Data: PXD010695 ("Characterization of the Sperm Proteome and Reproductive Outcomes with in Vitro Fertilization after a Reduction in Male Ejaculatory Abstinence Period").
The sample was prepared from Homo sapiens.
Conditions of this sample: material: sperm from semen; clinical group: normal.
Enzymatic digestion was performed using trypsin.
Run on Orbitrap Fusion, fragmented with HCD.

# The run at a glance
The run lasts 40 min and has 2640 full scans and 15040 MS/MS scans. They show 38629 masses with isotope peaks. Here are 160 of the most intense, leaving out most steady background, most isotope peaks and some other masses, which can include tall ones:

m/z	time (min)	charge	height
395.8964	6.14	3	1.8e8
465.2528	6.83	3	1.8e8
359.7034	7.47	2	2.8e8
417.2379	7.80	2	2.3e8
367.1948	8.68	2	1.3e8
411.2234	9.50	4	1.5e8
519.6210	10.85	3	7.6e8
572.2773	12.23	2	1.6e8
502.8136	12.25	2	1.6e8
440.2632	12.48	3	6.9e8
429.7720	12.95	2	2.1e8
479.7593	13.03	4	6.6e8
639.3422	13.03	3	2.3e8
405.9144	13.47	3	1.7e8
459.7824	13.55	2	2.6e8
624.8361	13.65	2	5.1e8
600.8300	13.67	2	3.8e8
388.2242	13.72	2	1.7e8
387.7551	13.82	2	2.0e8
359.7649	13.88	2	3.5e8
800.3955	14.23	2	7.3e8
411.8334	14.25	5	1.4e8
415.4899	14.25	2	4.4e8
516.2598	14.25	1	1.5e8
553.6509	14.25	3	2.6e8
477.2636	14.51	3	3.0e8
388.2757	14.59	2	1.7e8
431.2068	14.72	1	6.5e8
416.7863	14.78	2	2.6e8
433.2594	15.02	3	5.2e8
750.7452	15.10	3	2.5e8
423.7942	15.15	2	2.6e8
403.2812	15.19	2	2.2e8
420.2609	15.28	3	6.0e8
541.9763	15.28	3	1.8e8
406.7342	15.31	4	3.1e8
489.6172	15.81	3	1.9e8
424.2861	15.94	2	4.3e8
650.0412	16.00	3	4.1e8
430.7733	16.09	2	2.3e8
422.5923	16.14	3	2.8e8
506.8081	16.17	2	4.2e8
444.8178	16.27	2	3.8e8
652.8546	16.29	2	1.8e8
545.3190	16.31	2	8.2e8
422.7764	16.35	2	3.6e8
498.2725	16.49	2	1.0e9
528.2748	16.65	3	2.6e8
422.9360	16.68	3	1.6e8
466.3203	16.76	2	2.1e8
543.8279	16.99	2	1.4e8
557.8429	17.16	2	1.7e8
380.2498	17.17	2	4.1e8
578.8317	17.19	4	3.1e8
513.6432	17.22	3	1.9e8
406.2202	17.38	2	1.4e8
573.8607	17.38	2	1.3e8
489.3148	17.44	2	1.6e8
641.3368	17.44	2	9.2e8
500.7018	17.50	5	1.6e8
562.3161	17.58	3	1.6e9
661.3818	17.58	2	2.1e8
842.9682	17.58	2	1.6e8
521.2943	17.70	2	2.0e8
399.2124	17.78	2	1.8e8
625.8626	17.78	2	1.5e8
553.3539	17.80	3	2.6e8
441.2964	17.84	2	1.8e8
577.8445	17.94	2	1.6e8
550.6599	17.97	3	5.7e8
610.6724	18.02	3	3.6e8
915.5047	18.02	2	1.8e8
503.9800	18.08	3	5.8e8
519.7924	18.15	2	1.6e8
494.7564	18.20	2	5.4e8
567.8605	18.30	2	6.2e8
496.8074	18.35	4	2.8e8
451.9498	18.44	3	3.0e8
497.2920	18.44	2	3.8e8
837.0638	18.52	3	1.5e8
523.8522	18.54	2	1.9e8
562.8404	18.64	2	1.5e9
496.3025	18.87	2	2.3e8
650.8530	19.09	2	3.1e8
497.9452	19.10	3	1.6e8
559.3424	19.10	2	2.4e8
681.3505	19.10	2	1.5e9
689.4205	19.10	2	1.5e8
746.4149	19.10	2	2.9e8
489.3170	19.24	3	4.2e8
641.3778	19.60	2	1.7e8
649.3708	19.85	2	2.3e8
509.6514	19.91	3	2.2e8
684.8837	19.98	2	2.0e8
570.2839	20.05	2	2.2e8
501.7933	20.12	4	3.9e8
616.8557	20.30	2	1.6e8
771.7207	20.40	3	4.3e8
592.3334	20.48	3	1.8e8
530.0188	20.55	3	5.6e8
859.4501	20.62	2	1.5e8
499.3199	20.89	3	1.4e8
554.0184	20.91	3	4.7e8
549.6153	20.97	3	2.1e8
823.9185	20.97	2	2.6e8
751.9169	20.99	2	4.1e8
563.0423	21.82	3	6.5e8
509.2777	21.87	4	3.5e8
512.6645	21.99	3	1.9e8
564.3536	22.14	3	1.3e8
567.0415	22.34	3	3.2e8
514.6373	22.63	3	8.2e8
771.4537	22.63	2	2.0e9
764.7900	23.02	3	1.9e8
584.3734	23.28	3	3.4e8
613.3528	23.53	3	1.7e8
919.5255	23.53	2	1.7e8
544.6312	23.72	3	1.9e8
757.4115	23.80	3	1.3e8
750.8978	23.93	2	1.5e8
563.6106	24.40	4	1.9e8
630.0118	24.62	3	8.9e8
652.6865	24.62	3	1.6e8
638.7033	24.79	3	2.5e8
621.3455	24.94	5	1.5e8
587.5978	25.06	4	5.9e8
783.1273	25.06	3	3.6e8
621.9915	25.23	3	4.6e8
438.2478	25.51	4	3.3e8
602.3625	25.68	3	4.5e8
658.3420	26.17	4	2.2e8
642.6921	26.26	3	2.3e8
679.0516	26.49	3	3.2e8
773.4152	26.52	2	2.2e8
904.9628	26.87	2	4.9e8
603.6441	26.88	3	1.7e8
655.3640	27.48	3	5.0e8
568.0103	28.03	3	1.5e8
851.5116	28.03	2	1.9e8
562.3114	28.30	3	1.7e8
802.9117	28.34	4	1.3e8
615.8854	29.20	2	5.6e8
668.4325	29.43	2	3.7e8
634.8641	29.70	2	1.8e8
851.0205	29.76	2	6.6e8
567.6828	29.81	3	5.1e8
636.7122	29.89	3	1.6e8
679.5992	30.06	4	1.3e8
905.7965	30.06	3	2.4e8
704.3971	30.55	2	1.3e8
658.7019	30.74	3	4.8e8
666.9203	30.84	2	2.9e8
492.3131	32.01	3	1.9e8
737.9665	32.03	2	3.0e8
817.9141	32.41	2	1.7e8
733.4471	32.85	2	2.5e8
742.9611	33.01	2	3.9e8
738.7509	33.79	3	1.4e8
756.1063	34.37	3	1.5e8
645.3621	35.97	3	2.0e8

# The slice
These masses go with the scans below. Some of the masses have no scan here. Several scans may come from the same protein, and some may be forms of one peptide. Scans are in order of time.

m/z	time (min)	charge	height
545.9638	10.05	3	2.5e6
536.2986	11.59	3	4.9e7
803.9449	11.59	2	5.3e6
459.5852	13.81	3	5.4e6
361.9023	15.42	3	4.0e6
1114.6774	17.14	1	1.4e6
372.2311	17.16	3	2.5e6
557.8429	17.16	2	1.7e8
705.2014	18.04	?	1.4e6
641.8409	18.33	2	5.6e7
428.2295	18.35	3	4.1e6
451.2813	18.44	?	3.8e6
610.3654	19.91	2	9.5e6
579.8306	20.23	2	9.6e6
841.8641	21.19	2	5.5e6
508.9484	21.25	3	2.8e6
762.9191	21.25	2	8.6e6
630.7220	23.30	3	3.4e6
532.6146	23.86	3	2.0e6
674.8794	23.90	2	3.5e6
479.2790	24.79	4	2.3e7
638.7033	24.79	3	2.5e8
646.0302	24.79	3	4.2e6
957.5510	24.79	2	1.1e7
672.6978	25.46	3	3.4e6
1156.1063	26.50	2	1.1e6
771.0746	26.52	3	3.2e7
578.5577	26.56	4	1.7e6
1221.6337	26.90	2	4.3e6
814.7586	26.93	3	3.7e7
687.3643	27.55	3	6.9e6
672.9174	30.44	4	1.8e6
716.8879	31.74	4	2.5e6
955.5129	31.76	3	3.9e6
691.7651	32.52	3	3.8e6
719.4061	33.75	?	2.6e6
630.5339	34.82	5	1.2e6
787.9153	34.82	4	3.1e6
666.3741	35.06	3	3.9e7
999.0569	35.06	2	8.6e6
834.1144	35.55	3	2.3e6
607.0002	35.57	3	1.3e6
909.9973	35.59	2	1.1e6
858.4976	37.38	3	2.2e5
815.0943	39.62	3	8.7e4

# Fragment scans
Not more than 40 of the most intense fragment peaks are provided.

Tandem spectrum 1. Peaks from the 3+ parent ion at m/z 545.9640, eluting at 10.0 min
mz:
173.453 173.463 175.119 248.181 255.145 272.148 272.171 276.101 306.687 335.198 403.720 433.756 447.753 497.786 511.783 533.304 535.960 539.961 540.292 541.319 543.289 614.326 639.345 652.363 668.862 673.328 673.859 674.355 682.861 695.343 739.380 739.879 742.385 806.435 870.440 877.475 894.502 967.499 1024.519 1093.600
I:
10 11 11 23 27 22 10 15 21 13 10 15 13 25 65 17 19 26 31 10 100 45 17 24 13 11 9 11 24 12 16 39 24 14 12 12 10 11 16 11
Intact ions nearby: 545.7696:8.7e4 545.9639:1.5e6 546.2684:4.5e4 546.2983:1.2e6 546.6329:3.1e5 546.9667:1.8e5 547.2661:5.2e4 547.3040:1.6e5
Explained peaks: 175.119 -> y1, 255.145 -> y2-NH3, 272.148 -> y5 2+, 272.171 -> y2, 306.687 -> b3 2+, 335.198 -> b4 2+, 403.720 -> b6-NH3 2+, 447.753 -> b7 2+, 511.783 -> b8 2+, 539.961 -> precursor-H2O 3+, 540.292 -> precursor-NH3 3+, 543.289 -> y5, 614.326 -> y6, 639.345 -> b11 2+, 652.363 -> b4-NH3, 673.859 -> b12-H2O 2+, 674.355 -> b12-H2O 2+ isotope, 682.861 -> b12 2+, 742.385 -> y7, 806.435 -> b6-NH3, 870.440 -> y9, 877.475 -> b7-NH3, 894.502 -> b7, 967.499 -> y10, 1024.519 -> y11, 1093.600 -> b9
Top candidate: (+229.16)-RPEGPGAQAPSSPR (99%)

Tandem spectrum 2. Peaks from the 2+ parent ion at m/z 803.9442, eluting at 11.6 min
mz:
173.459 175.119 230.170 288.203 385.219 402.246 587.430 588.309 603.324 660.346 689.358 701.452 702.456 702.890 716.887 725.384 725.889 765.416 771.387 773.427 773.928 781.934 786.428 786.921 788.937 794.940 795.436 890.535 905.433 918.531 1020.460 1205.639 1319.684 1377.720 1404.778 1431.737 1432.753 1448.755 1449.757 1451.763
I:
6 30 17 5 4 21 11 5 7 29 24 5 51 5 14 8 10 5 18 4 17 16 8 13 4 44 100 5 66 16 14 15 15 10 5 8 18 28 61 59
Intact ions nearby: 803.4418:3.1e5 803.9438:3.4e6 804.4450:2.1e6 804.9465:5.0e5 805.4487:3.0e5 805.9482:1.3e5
Explained peaks: 175.119 -> y1, 230.170 -> whole tag, 288.203 -> y2, 385.219 -> y3-NH3, 402.246 -> y3, 587.430 -> b1, 588.309 -> y5, 603.324 -> b7 2+, 660.346 -> b8 2+, 689.358 -> y6, 702.456 -> b2, 716.887 -> b9 2+, 794.940 -> precursor-H2O 2+, 795.436 -> precursor-NH3 2+, 890.535 -> a4, 905.433 -> y8, 918.531 -> b4, 1020.460 -> y9, 1205.639 -> b7, 1319.684 -> b8
Top candidate: (+229.16)-K(+229.16)DSETGENIR (99%)

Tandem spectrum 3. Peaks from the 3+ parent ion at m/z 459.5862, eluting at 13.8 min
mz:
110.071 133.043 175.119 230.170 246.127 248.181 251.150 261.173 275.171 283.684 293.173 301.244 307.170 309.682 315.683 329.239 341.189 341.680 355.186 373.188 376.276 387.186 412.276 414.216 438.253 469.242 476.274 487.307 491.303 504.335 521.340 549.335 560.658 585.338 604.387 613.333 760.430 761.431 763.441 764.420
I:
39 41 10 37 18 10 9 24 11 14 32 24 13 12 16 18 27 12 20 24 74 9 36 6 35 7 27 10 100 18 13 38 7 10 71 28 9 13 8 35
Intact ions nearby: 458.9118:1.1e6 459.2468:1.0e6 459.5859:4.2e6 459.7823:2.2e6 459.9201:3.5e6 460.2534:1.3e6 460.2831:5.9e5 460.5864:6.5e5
Explained peaks: 110.071 -> H immonium, 133.043 -> C(cam) immonium, 230.170 -> whole tag, 301.244 -> a1, 307.170 -> b3 2+, 329.239 -> b1, 376.276 -> y1, 387.186 -> b4 2+, 412.276 -> b2-CH4SO, 438.253 -> precursor-CH4SO 3+, 476.274 -> b2, 491.303 -> y2, 549.335 -> b3-CH4SO, 585.338 -> a3, 604.387 -> y3, 613.333 -> b3, 764.420 -> y4
Top candidate: (+229.16)-VM(+15.99)HC(+57.02)LDK(+229.16) (99%)

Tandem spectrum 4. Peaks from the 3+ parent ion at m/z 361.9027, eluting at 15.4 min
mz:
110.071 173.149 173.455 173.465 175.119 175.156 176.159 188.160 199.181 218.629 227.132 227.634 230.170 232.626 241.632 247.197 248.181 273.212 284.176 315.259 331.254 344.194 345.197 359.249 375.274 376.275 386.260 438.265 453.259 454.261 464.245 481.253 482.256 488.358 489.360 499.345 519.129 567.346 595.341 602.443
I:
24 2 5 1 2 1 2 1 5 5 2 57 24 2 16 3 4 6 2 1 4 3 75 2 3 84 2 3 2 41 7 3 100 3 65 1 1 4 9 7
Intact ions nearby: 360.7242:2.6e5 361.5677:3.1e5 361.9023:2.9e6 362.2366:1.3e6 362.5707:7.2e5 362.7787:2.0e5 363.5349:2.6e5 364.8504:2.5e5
Explained peaks: nothing assigned
Top candidate: unassigned

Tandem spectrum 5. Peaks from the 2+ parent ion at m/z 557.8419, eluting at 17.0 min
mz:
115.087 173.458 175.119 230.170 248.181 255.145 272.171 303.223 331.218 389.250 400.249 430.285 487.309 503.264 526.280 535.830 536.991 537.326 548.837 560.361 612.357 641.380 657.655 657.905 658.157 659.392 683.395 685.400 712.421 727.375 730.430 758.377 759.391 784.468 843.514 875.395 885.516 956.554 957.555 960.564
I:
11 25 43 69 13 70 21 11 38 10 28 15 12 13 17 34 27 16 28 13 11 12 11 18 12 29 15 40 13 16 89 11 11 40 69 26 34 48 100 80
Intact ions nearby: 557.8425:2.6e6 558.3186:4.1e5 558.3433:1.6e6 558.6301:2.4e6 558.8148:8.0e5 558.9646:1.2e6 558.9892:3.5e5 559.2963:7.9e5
Explained peaks: 175.119 -> y1, 230.170 -> whole tag, 255.145 -> y2-NH3, 272.171 -> y2, 303.223 -> a1, 331.218 -> b1, 430.285 -> b2, 487.309 -> b3, 548.837 -> precursor-H2O 2+, 641.380 -> b5-H2O, 659.392 -> b5, 685.400 -> y7, 712.421 -> b6-H2O, 730.430 -> b6, 784.468 -> y8, 843.514 -> b7
Top candidate: (+229.16)-TVGATALPR (99%)

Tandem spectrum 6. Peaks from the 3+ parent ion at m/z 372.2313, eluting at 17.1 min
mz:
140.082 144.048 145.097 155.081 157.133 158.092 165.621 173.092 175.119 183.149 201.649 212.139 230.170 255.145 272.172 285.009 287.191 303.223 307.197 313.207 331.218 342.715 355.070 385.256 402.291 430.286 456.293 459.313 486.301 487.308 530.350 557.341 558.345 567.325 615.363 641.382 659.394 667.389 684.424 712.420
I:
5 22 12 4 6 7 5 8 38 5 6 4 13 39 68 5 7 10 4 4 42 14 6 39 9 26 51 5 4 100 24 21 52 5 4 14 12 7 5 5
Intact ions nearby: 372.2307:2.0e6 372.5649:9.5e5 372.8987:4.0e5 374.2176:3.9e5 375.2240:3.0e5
Same neutral mass as scan 5, in a different charge state and at about the same time. Shared peaks include scan 5's b1, b2, b3, b5, y1 and y2.
Explained peaks: 145.097 -> AT-CO internal, 155.081 -> AT-H2O internal, 158.092 -> y1-NH3, 173.092 -> AT internal, 175.119 -> y1, 230.170 -> whole tag, 255.145 -> y2-NH3, 272.172 -> y2, 303.223 -> a1, 331.218 -> b1, 385.256 -> y3, 402.291 -> a2, 430.286 -> b2, 456.293 -> y4, 459.313 -> a3, 487.308 -> b3, 530.350 -> a4, 557.341 -> y5, 558.345 -> b4, 641.382 -> b5-H2O, 659.394 -> b5, 667.389 -> y7-H2O, 712.420 -> b6-H2O
Top candidate: (+229.16)-TVGATALPR (99%)

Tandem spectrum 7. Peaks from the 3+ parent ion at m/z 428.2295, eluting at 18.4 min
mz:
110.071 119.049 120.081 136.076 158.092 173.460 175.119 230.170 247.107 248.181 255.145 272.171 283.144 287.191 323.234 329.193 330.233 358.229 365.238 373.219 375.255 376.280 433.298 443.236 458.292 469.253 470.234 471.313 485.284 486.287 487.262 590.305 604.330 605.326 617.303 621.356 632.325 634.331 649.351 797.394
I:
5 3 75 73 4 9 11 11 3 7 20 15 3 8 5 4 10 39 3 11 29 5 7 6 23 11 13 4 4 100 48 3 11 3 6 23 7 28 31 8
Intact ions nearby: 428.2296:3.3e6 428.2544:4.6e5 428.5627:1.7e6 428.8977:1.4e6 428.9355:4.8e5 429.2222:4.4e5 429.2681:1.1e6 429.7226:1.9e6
Explained peaks: 120.081 -> F immonium, 136.076 -> Y immonium, 158.092 -> y1-NH3, 175.119 -> y1, 230.170 -> whole tag, 255.145 -> y2-NH3, 272.171 -> y2, 287.191 -> b1, 330.233 -> a2, 358.229 -> b2, 373.219 -> y3, 458.292 -> a3, 469.253 -> y4-H2O, 470.234 -> y4-NH3, 486.287 -> b3, 487.262 -> y4, 617.303 -> y5-NH3, 621.356 -> a4, 632.325 -> b4-NH3, 634.331 -> y5, 649.351 -> b4, 797.394 -> y6
Top candidate: (+229.16)-GAQYFNTPR (99%)

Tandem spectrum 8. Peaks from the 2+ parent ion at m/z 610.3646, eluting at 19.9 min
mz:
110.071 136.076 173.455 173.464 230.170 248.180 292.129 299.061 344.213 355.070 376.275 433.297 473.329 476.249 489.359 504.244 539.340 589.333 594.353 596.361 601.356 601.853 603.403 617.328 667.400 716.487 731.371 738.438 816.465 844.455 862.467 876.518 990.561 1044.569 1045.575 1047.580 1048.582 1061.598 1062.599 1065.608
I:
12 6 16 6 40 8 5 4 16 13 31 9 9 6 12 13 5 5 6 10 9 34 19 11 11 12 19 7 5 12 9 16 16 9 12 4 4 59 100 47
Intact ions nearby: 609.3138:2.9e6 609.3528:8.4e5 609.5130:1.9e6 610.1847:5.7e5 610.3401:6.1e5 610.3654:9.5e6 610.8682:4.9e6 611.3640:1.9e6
Explained peaks: nothing assigned
Top candidate: unknown

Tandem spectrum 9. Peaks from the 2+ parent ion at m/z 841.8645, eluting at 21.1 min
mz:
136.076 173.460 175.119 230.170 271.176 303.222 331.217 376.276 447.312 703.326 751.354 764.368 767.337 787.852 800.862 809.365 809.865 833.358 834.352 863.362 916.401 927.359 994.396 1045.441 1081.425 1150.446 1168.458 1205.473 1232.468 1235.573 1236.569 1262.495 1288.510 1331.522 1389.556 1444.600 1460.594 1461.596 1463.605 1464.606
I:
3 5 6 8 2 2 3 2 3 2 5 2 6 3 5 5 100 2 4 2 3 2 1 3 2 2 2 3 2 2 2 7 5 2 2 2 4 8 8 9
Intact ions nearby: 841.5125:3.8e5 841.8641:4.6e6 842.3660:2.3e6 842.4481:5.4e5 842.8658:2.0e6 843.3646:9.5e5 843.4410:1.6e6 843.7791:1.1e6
Explained peaks: 136.076 -> Y immonium, 175.119 -> y1, 230.170 -> whole tag, 271.176 -> y2-NH3, 303.222 -> a1, 331.217 -> b1, 703.326 -> b4-CH4SO, 809.865 -> precursor-CH4SO 2+, 833.358 -> precursor-NH3 2+, 863.362 -> b5-CH4SO, 916.401 -> y7, 927.359 -> b5, 994.396 -> b6-CH4SO, 1045.441 -> y8, 1081.425 -> b7-CH4SO, 1168.458 -> b8-CH4SO, 1205.473 -> y9, 1232.468 -> b8, 1288.510 -> y10-CH4SO, 1331.522 -> b9-CH4SO
Top candidate: (+229.16)-TM(+15.99)C(+57.02)EC(+57.02)MSSYLR (99%)

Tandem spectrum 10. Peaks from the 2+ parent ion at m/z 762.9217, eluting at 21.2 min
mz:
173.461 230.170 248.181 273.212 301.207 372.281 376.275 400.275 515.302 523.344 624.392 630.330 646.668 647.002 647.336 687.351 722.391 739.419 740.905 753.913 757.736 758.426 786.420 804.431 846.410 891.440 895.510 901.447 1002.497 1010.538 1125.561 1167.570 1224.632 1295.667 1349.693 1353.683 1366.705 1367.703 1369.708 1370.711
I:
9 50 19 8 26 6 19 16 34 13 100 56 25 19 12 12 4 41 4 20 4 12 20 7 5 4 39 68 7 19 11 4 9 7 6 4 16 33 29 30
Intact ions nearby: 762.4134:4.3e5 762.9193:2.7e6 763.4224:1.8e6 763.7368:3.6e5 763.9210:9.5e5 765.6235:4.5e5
Explained peaks: 230.170 -> whole tag, 273.212 -> a1, 301.207 -> b1, 372.281 -> a2, 376.275 -> y1, 400.275 -> b2, 515.302 -> b3, 523.344 -> y2, 624.392 -> y3, 630.330 -> b4, 687.351 -> b5, 722.391 -> y4-NH3, 739.419 -> y4, 753.913 -> precursor-H2O 2+, 758.426 -> a6, 786.420 -> b6, 895.510 -> y6, 901.447 -> b7, 1002.497 -> b8, 1010.538 -> y7, 1125.561 -> y8, 1224.632 -> y9
Top candidate: (+229.16)-AVDDGVN(+0.98)TFK(+229.16) (99%)

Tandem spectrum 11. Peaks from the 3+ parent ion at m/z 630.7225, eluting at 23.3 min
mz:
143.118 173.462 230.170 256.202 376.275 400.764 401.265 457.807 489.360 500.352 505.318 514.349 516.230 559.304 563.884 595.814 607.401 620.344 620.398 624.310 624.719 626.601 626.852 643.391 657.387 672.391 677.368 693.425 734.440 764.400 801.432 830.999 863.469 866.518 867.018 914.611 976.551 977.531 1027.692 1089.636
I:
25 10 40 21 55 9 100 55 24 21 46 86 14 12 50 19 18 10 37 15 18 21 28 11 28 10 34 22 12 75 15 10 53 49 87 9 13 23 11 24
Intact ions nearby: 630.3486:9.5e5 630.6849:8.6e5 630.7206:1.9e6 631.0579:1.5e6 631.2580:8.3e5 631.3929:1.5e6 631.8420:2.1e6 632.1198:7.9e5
Explained peaks: 230.170 -> whole tag, 376.275 -> y1, 401.265 -> b3 2+, 457.807 -> b4 2+, 505.318 -> y2, 514.349 -> b5 2+, 563.884 -> b6 2+, 607.401 -> b7 2+, 620.344 -> y3, 624.719 -> precursor-H2O 3+, 677.368 -> y4, 693.425 -> b9 2+, 764.400 -> y5, 863.469 -> y6, 914.611 -> b4, 976.551 -> y7, 1027.692 -> b5, 1089.636 -> y8
Top candidate: (+229.16)-VK(+229.16)DLIVSGDEK(+229.16) (99%)

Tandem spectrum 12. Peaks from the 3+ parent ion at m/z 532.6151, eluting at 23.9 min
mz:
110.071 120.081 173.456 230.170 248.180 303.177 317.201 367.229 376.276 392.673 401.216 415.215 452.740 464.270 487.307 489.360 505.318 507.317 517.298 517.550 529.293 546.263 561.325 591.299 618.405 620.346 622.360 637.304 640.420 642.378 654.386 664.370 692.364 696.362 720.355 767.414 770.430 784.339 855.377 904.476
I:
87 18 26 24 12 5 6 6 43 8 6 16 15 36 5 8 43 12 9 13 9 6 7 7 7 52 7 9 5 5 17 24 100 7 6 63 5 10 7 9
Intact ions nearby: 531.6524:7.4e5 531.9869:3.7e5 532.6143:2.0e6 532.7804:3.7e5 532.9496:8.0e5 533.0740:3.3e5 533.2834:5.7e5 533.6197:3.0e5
Explained peaks: 110.071 -> H immonium, 120.081 -> F immonium, 230.170 -> whole tag, 317.201 -> b1, 376.276 -> y1, 415.215 -> b5 2+, 452.740 -> y5 2+, 464.270 -> b2, 487.307 -> y2-H2O, 505.318 -> y2, 546.263 -> b7 2+, 561.325 -> b3, 620.346 -> y3, 664.370 -> a4, 692.364 -> b4, 767.414 -> y4, 904.476 -> y5
Top candidate: (+229.16)-SFPMHFDEK(+229.16) (99%)

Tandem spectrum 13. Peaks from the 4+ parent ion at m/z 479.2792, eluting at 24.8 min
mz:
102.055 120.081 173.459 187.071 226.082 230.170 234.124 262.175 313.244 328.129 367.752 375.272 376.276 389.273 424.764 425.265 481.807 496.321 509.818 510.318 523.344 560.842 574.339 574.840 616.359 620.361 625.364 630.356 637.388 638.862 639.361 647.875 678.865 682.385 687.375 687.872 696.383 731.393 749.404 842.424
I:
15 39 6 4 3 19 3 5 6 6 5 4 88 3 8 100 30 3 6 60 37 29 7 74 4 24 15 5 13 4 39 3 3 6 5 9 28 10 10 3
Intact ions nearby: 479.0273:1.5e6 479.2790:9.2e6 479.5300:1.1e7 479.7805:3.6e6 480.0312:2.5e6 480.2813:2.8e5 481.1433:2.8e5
Explained peaks: 102.055 -> E immonium, 120.081 -> F immonium, 187.071 -> GE internal, 230.170 -> whole tag, 262.175 -> y2 2+, 367.752 -> b2 2+, 376.276 -> y1, 425.265 -> b3 2+, 481.807 -> b4 2+, 510.318 -> b5 2+, 523.344 -> y2, 574.840 -> b6 2+, 620.361 -> y3-NH3, 630.356 -> b7-H2O 2+, 637.388 -> y3, 639.361 -> b7 2+, 687.375 -> b8-H2O 2+, 687.872 -> b8-NH3 2+, 696.383 -> b8 2+, 749.404 -> y4-NH3
Top candidate: (+229.16)-FK(+229.16)DLGEENFK(+229.16) (99%)

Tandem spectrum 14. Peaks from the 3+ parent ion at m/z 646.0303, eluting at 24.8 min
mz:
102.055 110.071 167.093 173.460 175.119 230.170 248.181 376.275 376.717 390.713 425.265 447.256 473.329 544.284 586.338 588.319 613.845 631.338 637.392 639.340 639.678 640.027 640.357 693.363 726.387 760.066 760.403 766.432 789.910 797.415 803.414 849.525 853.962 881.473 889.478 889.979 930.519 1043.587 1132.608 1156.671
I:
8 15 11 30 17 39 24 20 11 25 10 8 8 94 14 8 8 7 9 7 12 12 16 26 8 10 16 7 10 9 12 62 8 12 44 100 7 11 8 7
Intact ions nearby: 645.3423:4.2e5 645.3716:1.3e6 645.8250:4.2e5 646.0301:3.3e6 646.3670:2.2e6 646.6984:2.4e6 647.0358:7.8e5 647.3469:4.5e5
Explained peaks: 102.055 -> E immonium, 230.170 -> whole tag, 376.275 -> y1, 425.265 -> b3 2+, 544.284 -> y7 2+, 637.392 -> y3, 640.027 -> precursor-H2O 3+, 640.357 -> precursor-NH3 3+, 766.432 -> y4, 849.525 -> b3
Top candidate: (+229.16)-FK(+229.16)DLGEENFK(+229.16) + a sodium ion in place of a proton (+21.982 Da) (site open) (35%)

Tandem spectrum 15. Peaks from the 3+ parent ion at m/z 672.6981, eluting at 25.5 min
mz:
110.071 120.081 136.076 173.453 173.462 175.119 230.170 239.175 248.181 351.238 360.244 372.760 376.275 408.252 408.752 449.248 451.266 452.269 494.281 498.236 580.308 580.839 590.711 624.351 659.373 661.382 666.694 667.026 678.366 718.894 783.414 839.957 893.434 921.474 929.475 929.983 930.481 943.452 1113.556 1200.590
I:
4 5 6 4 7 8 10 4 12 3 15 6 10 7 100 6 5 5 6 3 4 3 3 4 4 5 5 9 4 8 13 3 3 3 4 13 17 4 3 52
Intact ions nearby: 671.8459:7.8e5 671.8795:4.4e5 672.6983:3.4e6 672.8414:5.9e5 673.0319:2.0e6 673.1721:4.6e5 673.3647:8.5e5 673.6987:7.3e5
Explained peaks: 120.081 -> F immonium, 136.076 -> Y immonium, 175.119 -> y1, 230.170 -> whole tag, 351.238 -> b2 2+, 408.752 -> b3 2+, 451.266 -> y3, 452.269 -> b4 2+, 580.308 -> y4, 580.839 -> b7 2+, 666.694 -> precursor-H2O 3+, 667.026 -> precursor-NH3 3+, 718.894 -> b9 2+, 783.414 -> b10 2+, 839.957 -> b11 2+, 943.452 -> y7, 1113.556 -> y9, 1200.590 -> y10
Top candidate: (+229.16)-K(+229.16)NN(+0.98)SGLSFEELYR (99%)

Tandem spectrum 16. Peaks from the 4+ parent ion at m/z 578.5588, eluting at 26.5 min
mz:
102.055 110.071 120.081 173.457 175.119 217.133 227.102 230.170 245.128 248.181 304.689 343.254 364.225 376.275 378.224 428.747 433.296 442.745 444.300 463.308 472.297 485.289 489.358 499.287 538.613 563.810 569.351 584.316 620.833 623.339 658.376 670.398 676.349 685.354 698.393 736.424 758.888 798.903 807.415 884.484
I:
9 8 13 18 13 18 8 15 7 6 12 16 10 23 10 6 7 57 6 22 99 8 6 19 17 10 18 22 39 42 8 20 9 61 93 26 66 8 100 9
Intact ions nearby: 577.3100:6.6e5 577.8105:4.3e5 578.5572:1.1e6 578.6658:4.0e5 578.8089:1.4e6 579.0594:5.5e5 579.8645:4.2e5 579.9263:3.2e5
Explained peaks: 102.055 -> E immonium, 120.081 -> F immonium, 175.119 -> y1, 217.133 -> PF-CO internal, 227.102 -> EP internal, 230.170 -> whole tag, 245.128 -> PF internal, 343.254 -> b1, 444.300 -> a2, 472.297 -> b2, 538.613 -> y14 3+, 563.810 -> y10 2+, 569.351 -> b3, 584.316 -> y6, 620.833 -> y11 2+, 670.398 -> a4, 676.349 -> y12-H2O 2+, 685.354 -> y12 2+, 698.393 -> b4, 758.888 -> y13 2+, 798.903 -> y14-NH3 2+, 807.415 -> y14 2+
Top candidate: (+229.16)-IEPEPFENC(+57.02)LLRPGSPAR (99%)

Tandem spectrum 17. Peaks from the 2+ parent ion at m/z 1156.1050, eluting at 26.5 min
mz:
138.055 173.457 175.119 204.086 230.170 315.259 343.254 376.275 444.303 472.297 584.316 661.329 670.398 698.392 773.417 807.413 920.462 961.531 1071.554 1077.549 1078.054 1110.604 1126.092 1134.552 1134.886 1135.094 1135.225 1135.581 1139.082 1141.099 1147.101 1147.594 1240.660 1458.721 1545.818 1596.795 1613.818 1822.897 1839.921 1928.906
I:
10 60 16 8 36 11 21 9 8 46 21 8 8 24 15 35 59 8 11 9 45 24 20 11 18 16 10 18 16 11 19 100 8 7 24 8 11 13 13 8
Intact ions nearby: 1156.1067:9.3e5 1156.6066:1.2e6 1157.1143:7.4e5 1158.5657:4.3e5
The same neutral mass as scan 16, in a different charge state and at about the same time. Shared peaks include that scan's b1, b2, b4, y1, y6 and y14 2+.
Explained peaks: 175.119 -> y1, 230.170 -> whole tag, 315.259 -> a1, 343.254 -> b1, 444.303 -> a2, 472.297 -> b2, 584.316 -> y6, 670.398 -> a4, 698.392 -> b4, 807.413 -> y14 2+, 920.462 -> y16 2+, 1071.554 -> b7, 1147.101 -> precursor-H2O 2+, 1147.594 -> precursor-NH3 2+, 1240.660 -> y11, 1458.721 -> b10, 1596.795 -> y14-NH3, 1613.818 -> y14, 1822.897 -> y16-NH3, 1839.921 -> y16
Top candidate: (+229.16)-IEPEPFENC(+57.02)LLRPGSPAR (90%)

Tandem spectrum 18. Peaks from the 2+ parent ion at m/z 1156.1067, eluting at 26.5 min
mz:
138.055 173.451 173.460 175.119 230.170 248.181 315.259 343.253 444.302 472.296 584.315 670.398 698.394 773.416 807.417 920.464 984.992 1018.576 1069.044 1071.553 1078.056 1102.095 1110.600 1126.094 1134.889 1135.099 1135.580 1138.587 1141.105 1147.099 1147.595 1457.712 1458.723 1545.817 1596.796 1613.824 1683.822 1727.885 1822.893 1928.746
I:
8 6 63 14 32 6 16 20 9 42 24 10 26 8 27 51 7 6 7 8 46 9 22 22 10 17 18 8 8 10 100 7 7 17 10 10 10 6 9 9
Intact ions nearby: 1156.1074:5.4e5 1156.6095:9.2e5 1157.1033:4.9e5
The same precursor as scan 17 and at about the same time. The peaks in common include scan 17's b4, b7, b10, y1, y6, y14, y14 2+ and y16 2+.
Explained peaks: 175.119 -> y1, 230.170 -> whole tag, 315.259 -> a1, 343.253 -> b1, 444.302 -> a2, 472.296 -> b2, 584.315 -> y6, 670.398 -> a4, 698.394 -> b4, 807.417 -> y14 2+, 920.464 -> y16 2+, 984.992 -> b15 2+, 1069.044 -> b17 2+, 1071.553 -> b7, 1147.099 -> precursor-H2O 2+, 1147.595 -> precursor-NH3 2+, 1458.723 -> b10, 1596.796 -> y14-NH3, 1613.824 -> y14, 1727.885 -> b12, 1822.893 -> y16-NH3
Top candidate: (+229.16)-IEPEPFENC(+57.02)LLRPGSPAR (90%)

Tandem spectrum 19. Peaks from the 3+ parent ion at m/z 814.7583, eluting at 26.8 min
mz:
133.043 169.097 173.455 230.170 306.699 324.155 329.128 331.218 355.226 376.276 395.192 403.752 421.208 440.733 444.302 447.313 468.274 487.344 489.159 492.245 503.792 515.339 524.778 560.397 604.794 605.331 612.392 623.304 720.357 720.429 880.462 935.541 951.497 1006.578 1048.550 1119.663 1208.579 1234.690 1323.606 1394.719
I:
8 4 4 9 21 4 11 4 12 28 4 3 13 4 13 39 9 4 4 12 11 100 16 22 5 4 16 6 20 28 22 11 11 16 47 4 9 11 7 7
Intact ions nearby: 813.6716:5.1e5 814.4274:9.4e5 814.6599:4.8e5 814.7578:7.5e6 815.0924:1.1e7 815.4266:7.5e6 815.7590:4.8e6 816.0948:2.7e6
Explained peaks: 133.043 -> C(cam) immonium, 169.097 -> AP internal, 230.170 -> whole tag, 324.155 -> PPE internal, 329.128 -> C(+57.02)PA internal, 331.218 -> b1, 376.276 -> y1, 395.192 -> PPEA internal, 421.208 -> PPPE internal, 440.733 -> y5 2+, 444.302 -> b2, 447.313 -> y2, 487.344 -> a3, 489.159 -> C(+57.02)PAC(+57.02) internal, 492.245 -> PPPEA internal, 515.339 -> b3, 524.778 -> y7 2+, 560.397 -> y3, 604.794 -> y8 2+, 605.331 -> PPPEAL internal, 612.392 -> b4, 623.304 -> PPEALD internal, 720.429 -> y4, 880.462 -> y5, 935.541 -> b7, 951.497 -> y6, 1006.578 -> b8, 1048.550 -> y7, 1119.663 -> b9, 1208.579 -> y8, 1234.690 -> b10, 1323.606 -> y9, 1394.719 -> b11
Top candidate: (+229.16)-TLAPPPEALDC(+57.02)PAC(+57.02)C(+57.02)LAK(+229.16) (99%)

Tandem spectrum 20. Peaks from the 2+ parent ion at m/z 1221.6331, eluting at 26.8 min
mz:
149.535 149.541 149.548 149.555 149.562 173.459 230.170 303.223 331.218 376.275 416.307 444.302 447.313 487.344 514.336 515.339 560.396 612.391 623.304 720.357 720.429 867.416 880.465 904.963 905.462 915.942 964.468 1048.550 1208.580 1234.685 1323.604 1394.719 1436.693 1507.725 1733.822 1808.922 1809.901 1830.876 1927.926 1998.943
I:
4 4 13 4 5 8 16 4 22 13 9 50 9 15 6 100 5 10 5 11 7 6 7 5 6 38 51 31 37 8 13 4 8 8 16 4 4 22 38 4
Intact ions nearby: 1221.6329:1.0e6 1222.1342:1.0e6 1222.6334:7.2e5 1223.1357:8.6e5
The same neutral mass as scan 19, at another charge and at about the same time. Recurring here: that scan's y1, y2, y3, y4, y5, y7, y8 and y9.
Explained peaks: 230.170 -> whole tag, 303.223 -> a1, 331.218 -> b1, 376.275 -> y1, 416.307 -> a2, 444.302 -> b2, 447.313 -> y2, 487.344 -> a3, 515.339 -> b3, 560.396 -> y3, 612.391 -> b4, 623.304 -> PPEALD internal, 720.429 -> y4, 867.416 -> y13 2+, 880.465 -> y5, 915.942 -> y14 2+, 964.468 -> y15 2+, 1048.550 -> y7, 1208.580 -> y8, 1234.685 -> b10, 1323.604 -> y9, 1394.719 -> b11, 1436.693 -> y10, 1507.725 -> y11, 1733.822 -> y13, 1830.876 -> y14, 1927.926 -> y15
Top candidate: (+229.16)-TLAPPPEALDC(+57.02)PAC(+57.02)C(+57.02)LAK(+229.16) (99%)

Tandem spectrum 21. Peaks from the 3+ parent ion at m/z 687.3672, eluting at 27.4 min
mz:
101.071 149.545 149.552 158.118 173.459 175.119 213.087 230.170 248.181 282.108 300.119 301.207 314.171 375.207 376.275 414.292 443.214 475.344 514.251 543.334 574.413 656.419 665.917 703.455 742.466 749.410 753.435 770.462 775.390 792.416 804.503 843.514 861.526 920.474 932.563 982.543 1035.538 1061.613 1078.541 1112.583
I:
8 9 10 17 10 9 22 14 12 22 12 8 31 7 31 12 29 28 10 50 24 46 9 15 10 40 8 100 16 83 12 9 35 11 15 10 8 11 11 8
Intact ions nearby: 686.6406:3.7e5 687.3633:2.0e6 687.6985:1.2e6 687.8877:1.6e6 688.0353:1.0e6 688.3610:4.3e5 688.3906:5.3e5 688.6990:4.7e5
Explained peaks: nothing assigned
Top candidate: no reliable match

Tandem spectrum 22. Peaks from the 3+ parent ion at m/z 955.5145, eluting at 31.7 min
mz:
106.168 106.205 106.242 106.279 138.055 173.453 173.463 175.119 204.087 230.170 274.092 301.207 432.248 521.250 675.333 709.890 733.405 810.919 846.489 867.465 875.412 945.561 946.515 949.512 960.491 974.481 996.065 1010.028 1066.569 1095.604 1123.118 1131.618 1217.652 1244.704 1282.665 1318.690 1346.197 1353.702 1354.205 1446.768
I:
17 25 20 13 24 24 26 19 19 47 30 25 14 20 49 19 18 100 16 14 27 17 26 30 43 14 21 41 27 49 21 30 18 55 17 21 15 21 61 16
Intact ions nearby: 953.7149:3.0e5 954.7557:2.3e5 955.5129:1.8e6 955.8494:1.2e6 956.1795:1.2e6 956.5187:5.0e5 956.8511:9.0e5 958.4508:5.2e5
Explained peaks: 175.119 -> y1, 230.170 -> whole tag, 301.207 -> b1, 432.248 -> b2, 521.250 -> y5, 675.333 -> b4, 709.890 -> b9 2+, 733.405 -> y7, 810.919 -> b11 2+, 846.489 -> y8, 867.465 -> b12 2+, 875.412 -> b6, 945.561 -> y9, 949.512 -> precursor-H2O 3+, 960.491 -> b14 2+, 974.481 -> b7, 1010.028 -> b15 2+, 1066.569 -> b16 2+, 1095.604 -> y19 2+, 1123.118 -> b17 2+, 1131.618 -> y11, 1244.704 -> y12, 1282.665 -> y22 2+, 1446.768 -> y14
Top candidate: (+229.16)-AMQDAEVSK(+229.16)SDIGEVILVGGMTR (99%)

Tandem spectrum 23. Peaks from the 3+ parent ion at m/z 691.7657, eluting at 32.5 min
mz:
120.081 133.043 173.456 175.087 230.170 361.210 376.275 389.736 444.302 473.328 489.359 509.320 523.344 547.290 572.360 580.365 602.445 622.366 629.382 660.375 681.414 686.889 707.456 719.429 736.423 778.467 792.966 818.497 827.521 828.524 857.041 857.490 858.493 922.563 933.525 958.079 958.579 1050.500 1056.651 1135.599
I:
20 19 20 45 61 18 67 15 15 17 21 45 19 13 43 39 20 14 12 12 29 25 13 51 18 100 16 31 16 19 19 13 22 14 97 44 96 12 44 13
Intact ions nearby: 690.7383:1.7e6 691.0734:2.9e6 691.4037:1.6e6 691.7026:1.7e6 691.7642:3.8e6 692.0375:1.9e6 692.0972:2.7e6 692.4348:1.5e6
Explained peaks: 230.170 -> whole tag, 361.210 -> b1, 376.275 -> y1, 489.359 -> y2, 509.320 -> b4 2+, 547.290 -> b2, 602.445 -> y3, 622.366 -> b6 2+, 660.375 -> b3, 686.889 -> b7 2+, 707.456 -> y8 2+, 736.423 -> b8 2+, 792.966 -> b9 2+, 857.041 -> y10 2+, 1056.651 -> y7
Top candidate: (+229.16)-MWLK(+229.16)PEEVLLK(+229.16) (99%)

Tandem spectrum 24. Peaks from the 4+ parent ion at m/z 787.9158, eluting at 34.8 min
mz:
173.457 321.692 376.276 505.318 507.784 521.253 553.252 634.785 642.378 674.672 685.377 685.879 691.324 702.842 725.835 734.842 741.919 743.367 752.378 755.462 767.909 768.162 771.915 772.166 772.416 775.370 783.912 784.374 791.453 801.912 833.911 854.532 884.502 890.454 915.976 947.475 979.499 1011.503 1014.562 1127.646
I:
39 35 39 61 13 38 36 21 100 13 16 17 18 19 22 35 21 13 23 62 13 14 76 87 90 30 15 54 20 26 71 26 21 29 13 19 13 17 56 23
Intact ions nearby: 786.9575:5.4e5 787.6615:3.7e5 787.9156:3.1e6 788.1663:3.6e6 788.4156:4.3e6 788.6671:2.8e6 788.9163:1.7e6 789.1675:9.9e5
Explained peaks: 321.692 -> y3 2+, 376.276 -> y1, 505.318 -> y2, 507.784 -> y6 2+, 553.252 -> b7 2+, 634.785 -> b8 2+, 642.378 -> y3, 685.377 -> y9 2+, 685.879 -> y9 2+ isotope, 691.324 -> b9 2+, 725.835 -> b10-H2O 2+, 734.842 -> b10 2+, 741.919 -> y10 2+, 755.462 -> y4, 771.915 -> precursor-CH4SO 4+, 772.166 -> precursor-CH4SO 4+ isotope, 772.416 -> precursor-CH4SO 4+ 2nd isotope, 775.370 -> b11-H2O 2+, 784.374 -> b11 2+, 791.453 -> y11 2+, 833.911 -> b12 2+, 854.532 -> y5, 884.502 -> y13 2+, 890.454 -> b13 2+, 947.475 -> b14 2+, 1011.503 -> b15 2+, 1014.562 -> y6, 1127.646 -> y7
Top candidate: (+229.16)-RM(+15.99)PC(+57.02)AEDYLSVVLNQLC(+57.02)VLHEK(+229.16) (99%)

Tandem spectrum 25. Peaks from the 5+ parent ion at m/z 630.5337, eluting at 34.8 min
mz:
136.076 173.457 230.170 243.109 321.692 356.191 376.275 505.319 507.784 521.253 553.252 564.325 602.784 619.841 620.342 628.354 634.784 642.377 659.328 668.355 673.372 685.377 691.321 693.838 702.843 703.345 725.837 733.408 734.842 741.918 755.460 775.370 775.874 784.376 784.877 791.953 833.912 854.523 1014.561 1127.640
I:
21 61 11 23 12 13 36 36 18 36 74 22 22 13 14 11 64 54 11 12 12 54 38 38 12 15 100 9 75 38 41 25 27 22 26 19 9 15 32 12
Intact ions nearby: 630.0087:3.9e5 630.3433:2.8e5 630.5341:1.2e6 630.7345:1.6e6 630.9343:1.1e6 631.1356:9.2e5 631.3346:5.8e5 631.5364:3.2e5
Same neutral mass as scan 24, in a different charge state and at about the same time. The peaks in common include scan 24's y3 2+, y4, y5, y6, y6 2+, y7, y9 2+ and y10 2+.
Explained peaks: 136.076 -> Y immonium, 230.170 -> whole tag, 243.109 -> NQ internal, 321.692 -> y3 2+, 356.191 -> LNQ internal, 376.275 -> y1, 505.319 -> y2, 507.784 -> y6 2+, 553.252 -> b7 2+, 564.325 -> y7 2+, 619.841 -> y8-NH3 2+, 620.342 -> y8-NH3 2+ isotope, 628.354 -> y8 2+, 634.784 -> b8 2+, 642.377 -> y3, 685.377 -> y9 2+, 691.321 -> b9 2+, 725.837 -> b10-H2O 2+, 733.408 -> y10-NH3 2+, 734.842 -> b10 2+, 741.918 -> y10 2+, 755.460 -> y4, 775.370 -> b11-H2O 2+, 775.874 -> b11-H2O 2+ isotope, 784.376 -> b11 2+, 784.877 -> b11 2+ isotope, 833.912 -> b12 2+, 854.523 -> y5, 1014.561 -> y6, 1127.640 -> y7
Top candidate: (+229.16)-RM(+15.99)PC(+57.02)AEDYLSVVLNQLC(+57.02)VLHEK(+229.16) (99%)

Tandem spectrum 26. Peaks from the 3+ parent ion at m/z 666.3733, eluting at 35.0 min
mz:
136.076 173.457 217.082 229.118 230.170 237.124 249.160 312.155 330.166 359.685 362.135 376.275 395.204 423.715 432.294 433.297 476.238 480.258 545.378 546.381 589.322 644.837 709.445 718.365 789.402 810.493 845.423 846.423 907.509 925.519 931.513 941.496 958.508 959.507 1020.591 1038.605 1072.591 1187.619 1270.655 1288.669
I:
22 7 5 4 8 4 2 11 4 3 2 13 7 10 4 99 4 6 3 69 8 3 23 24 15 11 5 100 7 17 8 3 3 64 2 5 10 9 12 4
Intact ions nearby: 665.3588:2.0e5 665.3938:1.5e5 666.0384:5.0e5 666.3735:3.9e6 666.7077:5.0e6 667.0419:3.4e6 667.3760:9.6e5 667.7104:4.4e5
Explained peaks: 136.076 -> Y immonium, 217.082 -> DT internal, 229.118 -> LD internal, 230.170 -> whole tag, 312.155 -> LDT-H2O internal, 330.166 -> LDT internal, 376.275 -> y1, 433.297 -> y2, 476.238 -> b2, 546.381 -> y3, 589.322 -> b3, 709.445 -> y4, 718.365 -> b4, 789.402 -> b5, 810.493 -> y5, 846.423 -> b6, 907.509 -> y6-H2O, 925.519 -> y6, 931.513 -> a7, 941.496 -> b7-H2O, 959.507 -> b7, 1020.591 -> y7-H2O, 1038.605 -> y7, 1072.591 -> b8, 1187.619 -> b9, 1270.655 -> b10-H2O, 1288.669 -> b10
Top candidate: (+229.16)-DMLEAGILDTYLGK(+229.16) (99%)

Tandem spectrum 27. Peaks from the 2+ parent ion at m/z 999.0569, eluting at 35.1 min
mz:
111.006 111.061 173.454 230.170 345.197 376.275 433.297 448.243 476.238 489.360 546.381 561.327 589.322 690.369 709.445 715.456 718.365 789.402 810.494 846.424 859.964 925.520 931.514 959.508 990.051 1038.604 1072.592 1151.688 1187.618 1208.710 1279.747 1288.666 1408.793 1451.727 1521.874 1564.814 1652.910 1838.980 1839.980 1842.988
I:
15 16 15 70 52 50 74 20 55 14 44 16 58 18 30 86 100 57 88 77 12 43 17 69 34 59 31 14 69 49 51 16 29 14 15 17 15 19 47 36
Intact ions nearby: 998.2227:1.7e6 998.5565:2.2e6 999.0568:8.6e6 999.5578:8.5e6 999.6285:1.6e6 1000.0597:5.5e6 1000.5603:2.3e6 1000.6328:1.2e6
Same neutral mass as scan 26, at another charge and at about the same time. Recurring here: that scan's b10, y1, y2, y3, y4, y5, y6 and y7.
Explained peaks: 230.170 -> whole tag, 345.197 -> b1, 376.275 -> y1, 433.297 -> y2, 448.243 -> a2, 476.238 -> b2, 546.381 -> y3, 561.327 -> a3, 589.322 -> b3, 690.369 -> a4, 709.445 -> y4, 718.365 -> b4, 789.402 -> b5, 810.494 -> y5, 846.424 -> b6, 925.520 -> y6, 931.514 -> a7, 959.508 -> b7, 990.051 -> precursor-H2O 2+, 1038.604 -> y7, 1072.592 -> b8, 1151.688 -> y8, 1187.618 -> b9, 1208.710 -> y9, 1279.747 -> y10, 1288.666 -> b10, 1408.793 -> y11, 1451.727 -> b11, 1521.874 -> y12, 1564.814 -> b12, 1652.910 -> y13
Top candidate: (+229.16)-DMLEAGILDTYLGK(+229.16) (99%)

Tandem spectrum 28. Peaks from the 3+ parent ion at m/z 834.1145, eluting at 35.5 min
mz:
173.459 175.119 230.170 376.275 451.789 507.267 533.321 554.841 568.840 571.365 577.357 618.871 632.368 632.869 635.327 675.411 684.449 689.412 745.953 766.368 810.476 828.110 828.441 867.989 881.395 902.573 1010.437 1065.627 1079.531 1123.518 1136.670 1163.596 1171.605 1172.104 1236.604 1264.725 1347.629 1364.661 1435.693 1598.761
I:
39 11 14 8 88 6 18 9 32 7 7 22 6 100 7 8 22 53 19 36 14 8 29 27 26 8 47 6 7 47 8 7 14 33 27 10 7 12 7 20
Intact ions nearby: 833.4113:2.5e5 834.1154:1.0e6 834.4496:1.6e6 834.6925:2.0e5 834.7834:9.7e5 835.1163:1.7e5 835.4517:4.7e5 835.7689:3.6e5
Explained peaks: 175.119 -> y1, 230.170 -> whole tag, 451.789 -> b4 2+, 507.267 -> y4, 533.321 -> b5 2+, 568.840 -> b6 2+, 632.869 -> b7 2+, 635.327 -> y5, 689.412 -> b8 2+, 745.953 -> b9 2+, 766.368 -> y6, 810.476 -> b10 2+, 828.110 -> precursor-H2O 3+, 828.441 -> precursor-NH3 3+, 867.989 -> b11 2+, 881.395 -> y7, 902.573 -> b4, 1010.437 -> y8, 1065.627 -> b5, 1123.518 -> y9, 1136.670 -> b6, 1236.604 -> y10, 1264.725 -> b7, 1347.629 -> y11-NH3, 1364.661 -> y11, 1435.693 -> y12, 1598.761 -> y13
Top candidate: (+229.16)-IK(+229.16)SDYAQLLEDMQNAFR (99%)

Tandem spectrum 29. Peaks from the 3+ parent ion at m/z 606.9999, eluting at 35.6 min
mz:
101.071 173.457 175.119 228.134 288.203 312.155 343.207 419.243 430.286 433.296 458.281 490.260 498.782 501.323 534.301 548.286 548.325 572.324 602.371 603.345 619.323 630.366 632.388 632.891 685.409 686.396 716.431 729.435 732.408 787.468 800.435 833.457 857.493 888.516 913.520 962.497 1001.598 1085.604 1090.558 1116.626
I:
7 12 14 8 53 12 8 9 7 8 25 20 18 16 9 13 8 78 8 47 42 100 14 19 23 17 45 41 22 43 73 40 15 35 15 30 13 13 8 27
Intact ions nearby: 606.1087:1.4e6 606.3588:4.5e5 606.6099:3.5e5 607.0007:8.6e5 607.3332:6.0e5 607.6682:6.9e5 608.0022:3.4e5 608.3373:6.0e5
Explained peaks: 101.071 -> Q immonium, 175.119 -> y1, 228.134 -> VQ internal, 288.203 -> y2, 419.243 -> y3, 430.286 -> b2, 501.323 -> b3, 548.286 -> y4, 602.371 -> a4, 619.323 -> y5, 630.366 -> b4, 729.435 -> b5, 732.408 -> y6, 833.457 -> y7, 857.493 -> b6, 962.497 -> y8, 1090.558 -> y9
Top candidate: (+229.16)-TVAEVQETLAEMIR (99%)

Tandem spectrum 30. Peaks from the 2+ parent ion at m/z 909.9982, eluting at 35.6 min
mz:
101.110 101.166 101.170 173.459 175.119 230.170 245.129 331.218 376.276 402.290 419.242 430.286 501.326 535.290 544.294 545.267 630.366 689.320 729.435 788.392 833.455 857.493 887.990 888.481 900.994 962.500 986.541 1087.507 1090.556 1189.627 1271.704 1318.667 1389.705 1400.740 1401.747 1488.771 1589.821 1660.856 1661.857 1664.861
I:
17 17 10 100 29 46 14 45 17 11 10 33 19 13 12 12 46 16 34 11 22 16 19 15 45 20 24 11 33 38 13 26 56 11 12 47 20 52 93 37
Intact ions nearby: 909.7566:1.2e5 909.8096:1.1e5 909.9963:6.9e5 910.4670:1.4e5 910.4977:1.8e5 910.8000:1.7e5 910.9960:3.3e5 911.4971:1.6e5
The same neutral mass as scan 29, in a different charge state and at about the same time. Shared peaks include that scan's b4, b5, b6, y1, y3, y7, y8 and y9.
Explained peaks: 175.119 -> y1, 230.170 -> whole tag, 331.218 -> b1, 402.290 -> a2, 419.242 -> y3, 430.286 -> b2, 501.326 -> b3, 630.366 -> b4, 729.435 -> b5, 833.455 -> y7, 857.493 -> b6, 900.994 -> precursor-H2O 2+, 962.500 -> y8, 986.541 -> b7, 1090.556 -> y9, 1189.627 -> y10, 1271.704 -> b10, 1318.667 -> y11, 1389.705 -> y12, 1400.740 -> b11, 1401.747 -> b11 isotope, 1488.771 -> y13
Top candidate: (+229.16)-TVAEVQETLAEMIR (99%)

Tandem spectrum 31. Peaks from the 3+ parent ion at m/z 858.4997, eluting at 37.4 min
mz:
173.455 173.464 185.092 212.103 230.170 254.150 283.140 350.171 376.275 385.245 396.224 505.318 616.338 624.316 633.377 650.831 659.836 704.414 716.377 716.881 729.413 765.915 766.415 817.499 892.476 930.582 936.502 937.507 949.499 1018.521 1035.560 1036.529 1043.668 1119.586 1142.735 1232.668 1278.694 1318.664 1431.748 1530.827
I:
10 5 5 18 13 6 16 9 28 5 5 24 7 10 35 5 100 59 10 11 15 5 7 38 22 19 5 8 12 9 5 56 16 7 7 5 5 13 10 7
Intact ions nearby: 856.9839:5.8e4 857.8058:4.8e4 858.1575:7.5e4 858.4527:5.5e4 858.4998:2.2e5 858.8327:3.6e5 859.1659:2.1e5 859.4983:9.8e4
Explained peaks: 185.092 -> SP internal, 212.103 -> PN internal, 230.170 -> whole tag, 283.140 -> PNA internal, 376.275 -> y1, 396.224 -> PNAL internal, 505.318 -> y2, 633.377 -> y3, 704.414 -> y4, 729.413 -> b4, 817.499 -> y5, 892.476 -> b5, 930.582 -> y6, 949.499 -> b6, 1018.521 -> b7-H2O, 1036.529 -> b7, 1043.668 -> y7, 1142.735 -> y8, 1318.664 -> b10, 1431.748 -> b11, 1530.827 -> b12
Top candidate: (+229.16)-AWELYGSPNALVLLIAQEK(+229.16) (99%)

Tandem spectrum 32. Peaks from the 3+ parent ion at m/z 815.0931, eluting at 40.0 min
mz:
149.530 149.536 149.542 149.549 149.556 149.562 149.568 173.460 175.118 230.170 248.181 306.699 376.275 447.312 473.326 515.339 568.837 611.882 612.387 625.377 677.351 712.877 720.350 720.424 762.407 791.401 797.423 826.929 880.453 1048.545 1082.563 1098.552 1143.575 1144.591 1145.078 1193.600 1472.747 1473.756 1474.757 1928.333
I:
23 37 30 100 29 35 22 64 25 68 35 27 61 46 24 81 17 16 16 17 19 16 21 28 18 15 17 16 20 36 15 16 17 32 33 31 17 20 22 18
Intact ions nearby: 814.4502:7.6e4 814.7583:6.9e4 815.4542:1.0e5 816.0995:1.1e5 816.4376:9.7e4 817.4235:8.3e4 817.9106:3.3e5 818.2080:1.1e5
Explained peaks: 230.170 -> whole tag, 376.275 -> y1, 447.312 -> y2, 515.339 -> b3, 612.387 -> b4, 720.424 -> y4, 880.453 -> y5, 1048.545 -> y7, 1473.756 -> b12-H2O, 1474.757 -> b12-H2O isotope
Top candidate: (+229.16)-TLAPPPEALDC(+57.02)PAC(+57.02)C(+57.02)LAK(+229.16) picked at isotope +1 (90%)

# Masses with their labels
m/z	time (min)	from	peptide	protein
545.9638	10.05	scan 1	(+229.16)-RPEGPGAQAPSSPR	TXLNA
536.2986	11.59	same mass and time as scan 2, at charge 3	(+229.16)-K(+229.16)DSETGENIR	HSPA9
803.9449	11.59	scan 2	(+229.16)-K(+229.16)DSETGENIR	HSPA9
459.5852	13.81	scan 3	(+229.16)-VM(+15.99)HC(+57.02)LDK(+229.16)	CUL3
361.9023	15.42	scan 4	no label	-
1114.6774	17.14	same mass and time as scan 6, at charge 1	(+229.16)-TVGATALPR	CCT8
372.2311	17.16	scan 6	(+229.16)-TVGATALPR	CCT8
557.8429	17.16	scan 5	(+229.16)-TVGATALPR	CCT8
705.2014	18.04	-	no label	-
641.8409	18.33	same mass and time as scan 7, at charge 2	(+229.16)-GAQYFNTPR	CCIN
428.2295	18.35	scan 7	(+229.16)-GAQYFNTPR	CCIN
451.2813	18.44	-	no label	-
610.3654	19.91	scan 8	no label	-
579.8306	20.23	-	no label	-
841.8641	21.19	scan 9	(+229.16)-TM(+15.99)C(+57.02)EC(+57.02)MSSYLR	CUL3
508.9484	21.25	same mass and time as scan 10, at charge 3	(+229.16)-AVDDGVN(+0.98)TFK(+229.16)	CCT8
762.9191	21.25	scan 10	(+229.16)-AVDDGVN(+0.98)TFK(+229.16)	CCT8
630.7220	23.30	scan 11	(+229.16)-VK(+229.16)DLIVSGDEK(+229.16)	GEMIN5
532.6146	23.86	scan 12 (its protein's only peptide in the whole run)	(+229.16)-SFPMHFDEK(+229.16)	ERO1B (rests on one peptide)
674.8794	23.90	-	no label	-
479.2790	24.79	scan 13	(+229.16)-FK(+229.16)DLGEENFK(+229.16)	ALB
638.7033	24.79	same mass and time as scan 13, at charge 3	(+229.16)-FK(+229.16)DLGEENFK(+229.16)	ALB
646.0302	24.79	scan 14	(+229.16)-FK(+229.16)DLGEENFK(+229.16) + a sodium ion in place of a proton (+21.982 Da) (site open) (only a guess)	ALB, if the peptide is right
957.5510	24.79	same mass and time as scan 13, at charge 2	(+229.16)-FK(+229.16)DLGEENFK(+229.16)	ALB
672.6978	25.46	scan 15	(+229.16)-K(+229.16)NN(+0.98)SGLSFEELYR	CUL3
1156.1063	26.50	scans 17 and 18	(+229.16)-IEPEPFENC(+57.02)LLRPGSPAR	GSS
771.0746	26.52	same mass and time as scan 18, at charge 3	(+229.16)-IEPEPFENC(+57.02)LLRPGSPAR	GSS
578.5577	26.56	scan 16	(+229.16)-IEPEPFENC(+57.02)LLRPGSPAR	GSS
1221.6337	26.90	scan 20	(+229.16)-TLAPPPEALDC(+57.02)PAC(+57.02)C(+57.02)LAK(+229.16)	CCIN
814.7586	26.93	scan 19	(+229.16)-TLAPPPEALDC(+57.02)PAC(+57.02)C(+57.02)LAK(+229.16)	CCIN
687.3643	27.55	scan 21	no label	-
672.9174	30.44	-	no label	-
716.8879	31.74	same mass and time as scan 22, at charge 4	(+229.16)-AMQDAEVSK(+229.16)SDIGEVILVGGMTR	HSPA9
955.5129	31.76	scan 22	(+229.16)-AMQDAEVSK(+229.16)SDIGEVILVGGMTR	HSPA9
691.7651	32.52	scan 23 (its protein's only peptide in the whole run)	(+229.16)-MWLK(+229.16)PEEVLLK(+229.16)	TBC1D8B (or a close relative) (rests on one peptide)
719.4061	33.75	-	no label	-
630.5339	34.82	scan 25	(+229.16)-RM(+15.99)PC(+57.02)AEDYLSVVLNQLC(+57.02)VLHEK(+229.16)	ALB
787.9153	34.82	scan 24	(+229.16)-RM(+15.99)PC(+57.02)AEDYLSVVLNQLC(+57.02)VLHEK(+229.16)	ALB
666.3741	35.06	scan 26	(+229.16)-DMLEAGILDTYLGK(+229.16)	CCT8
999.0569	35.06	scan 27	(+229.16)-DMLEAGILDTYLGK(+229.16)	CCT8
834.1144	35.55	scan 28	(+229.16)-IK(+229.16)SDYAQLLEDMQNAFR	ATP6V1A
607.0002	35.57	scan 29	(+229.16)-TVAEVQETLAEMIR	GEMIN5
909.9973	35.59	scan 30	(+229.16)-TVAEVQETLAEMIR	GEMIN5
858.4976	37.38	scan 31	(+229.16)-AWELYGSPNALVLLIAQEK(+229.16)	GSS
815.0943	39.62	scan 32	(+229.16)-TLAPPPEALDC(+57.02)PAC(+57.02)C(+57.02)LAK(+229.16) picked at isotope +1	CCIN

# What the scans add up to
- Scans 2 and 22: 2 peptides of Stress-70 protein, mitochondrial (HSPA9, P38646). These scans cover residues 369-391 and 625-634 of its 679 residues.
- Scans 3, 9 and 15: 3 peptides of Cullin-3 (CUL3, Q13618). These scans cover residues 47-59, 248-254 and 312-322 of its 768 residues.
- Scans 5, 6, 10, 26 and 27: 3 peptides of T-complex protein 1 subunit theta (CCT8, P50990). These scans cover residues 327-335, 391-400 and 491-504 of its 548 residues.
- Scans 7, 19, 20 and 32: 2 peptides of Calicin (CCIN, Q13939). These scans cover residues 107-115 and 562-579 of its 588 residues.
- Scans 11, 29 and 30: 2 peptides of Gem-associated protein 5 (GEMIN5, Q8TEQ6). These scans cover residues 121-131 and 1373-1386 of its 1508 residues.
- Scans 13, 24 and 25: 2 peptides of Albumin (ALB, P02768). These scans cover residues 35-44 and 469-490 of its 609 residues. Scan 14 may belong here too.
- Scans 16, 17, 18 and 31: 2 peptides of Glutathione synthetase (GSS, P48637). These scans cover residues 195-213 and 401-418 of its 474 residues.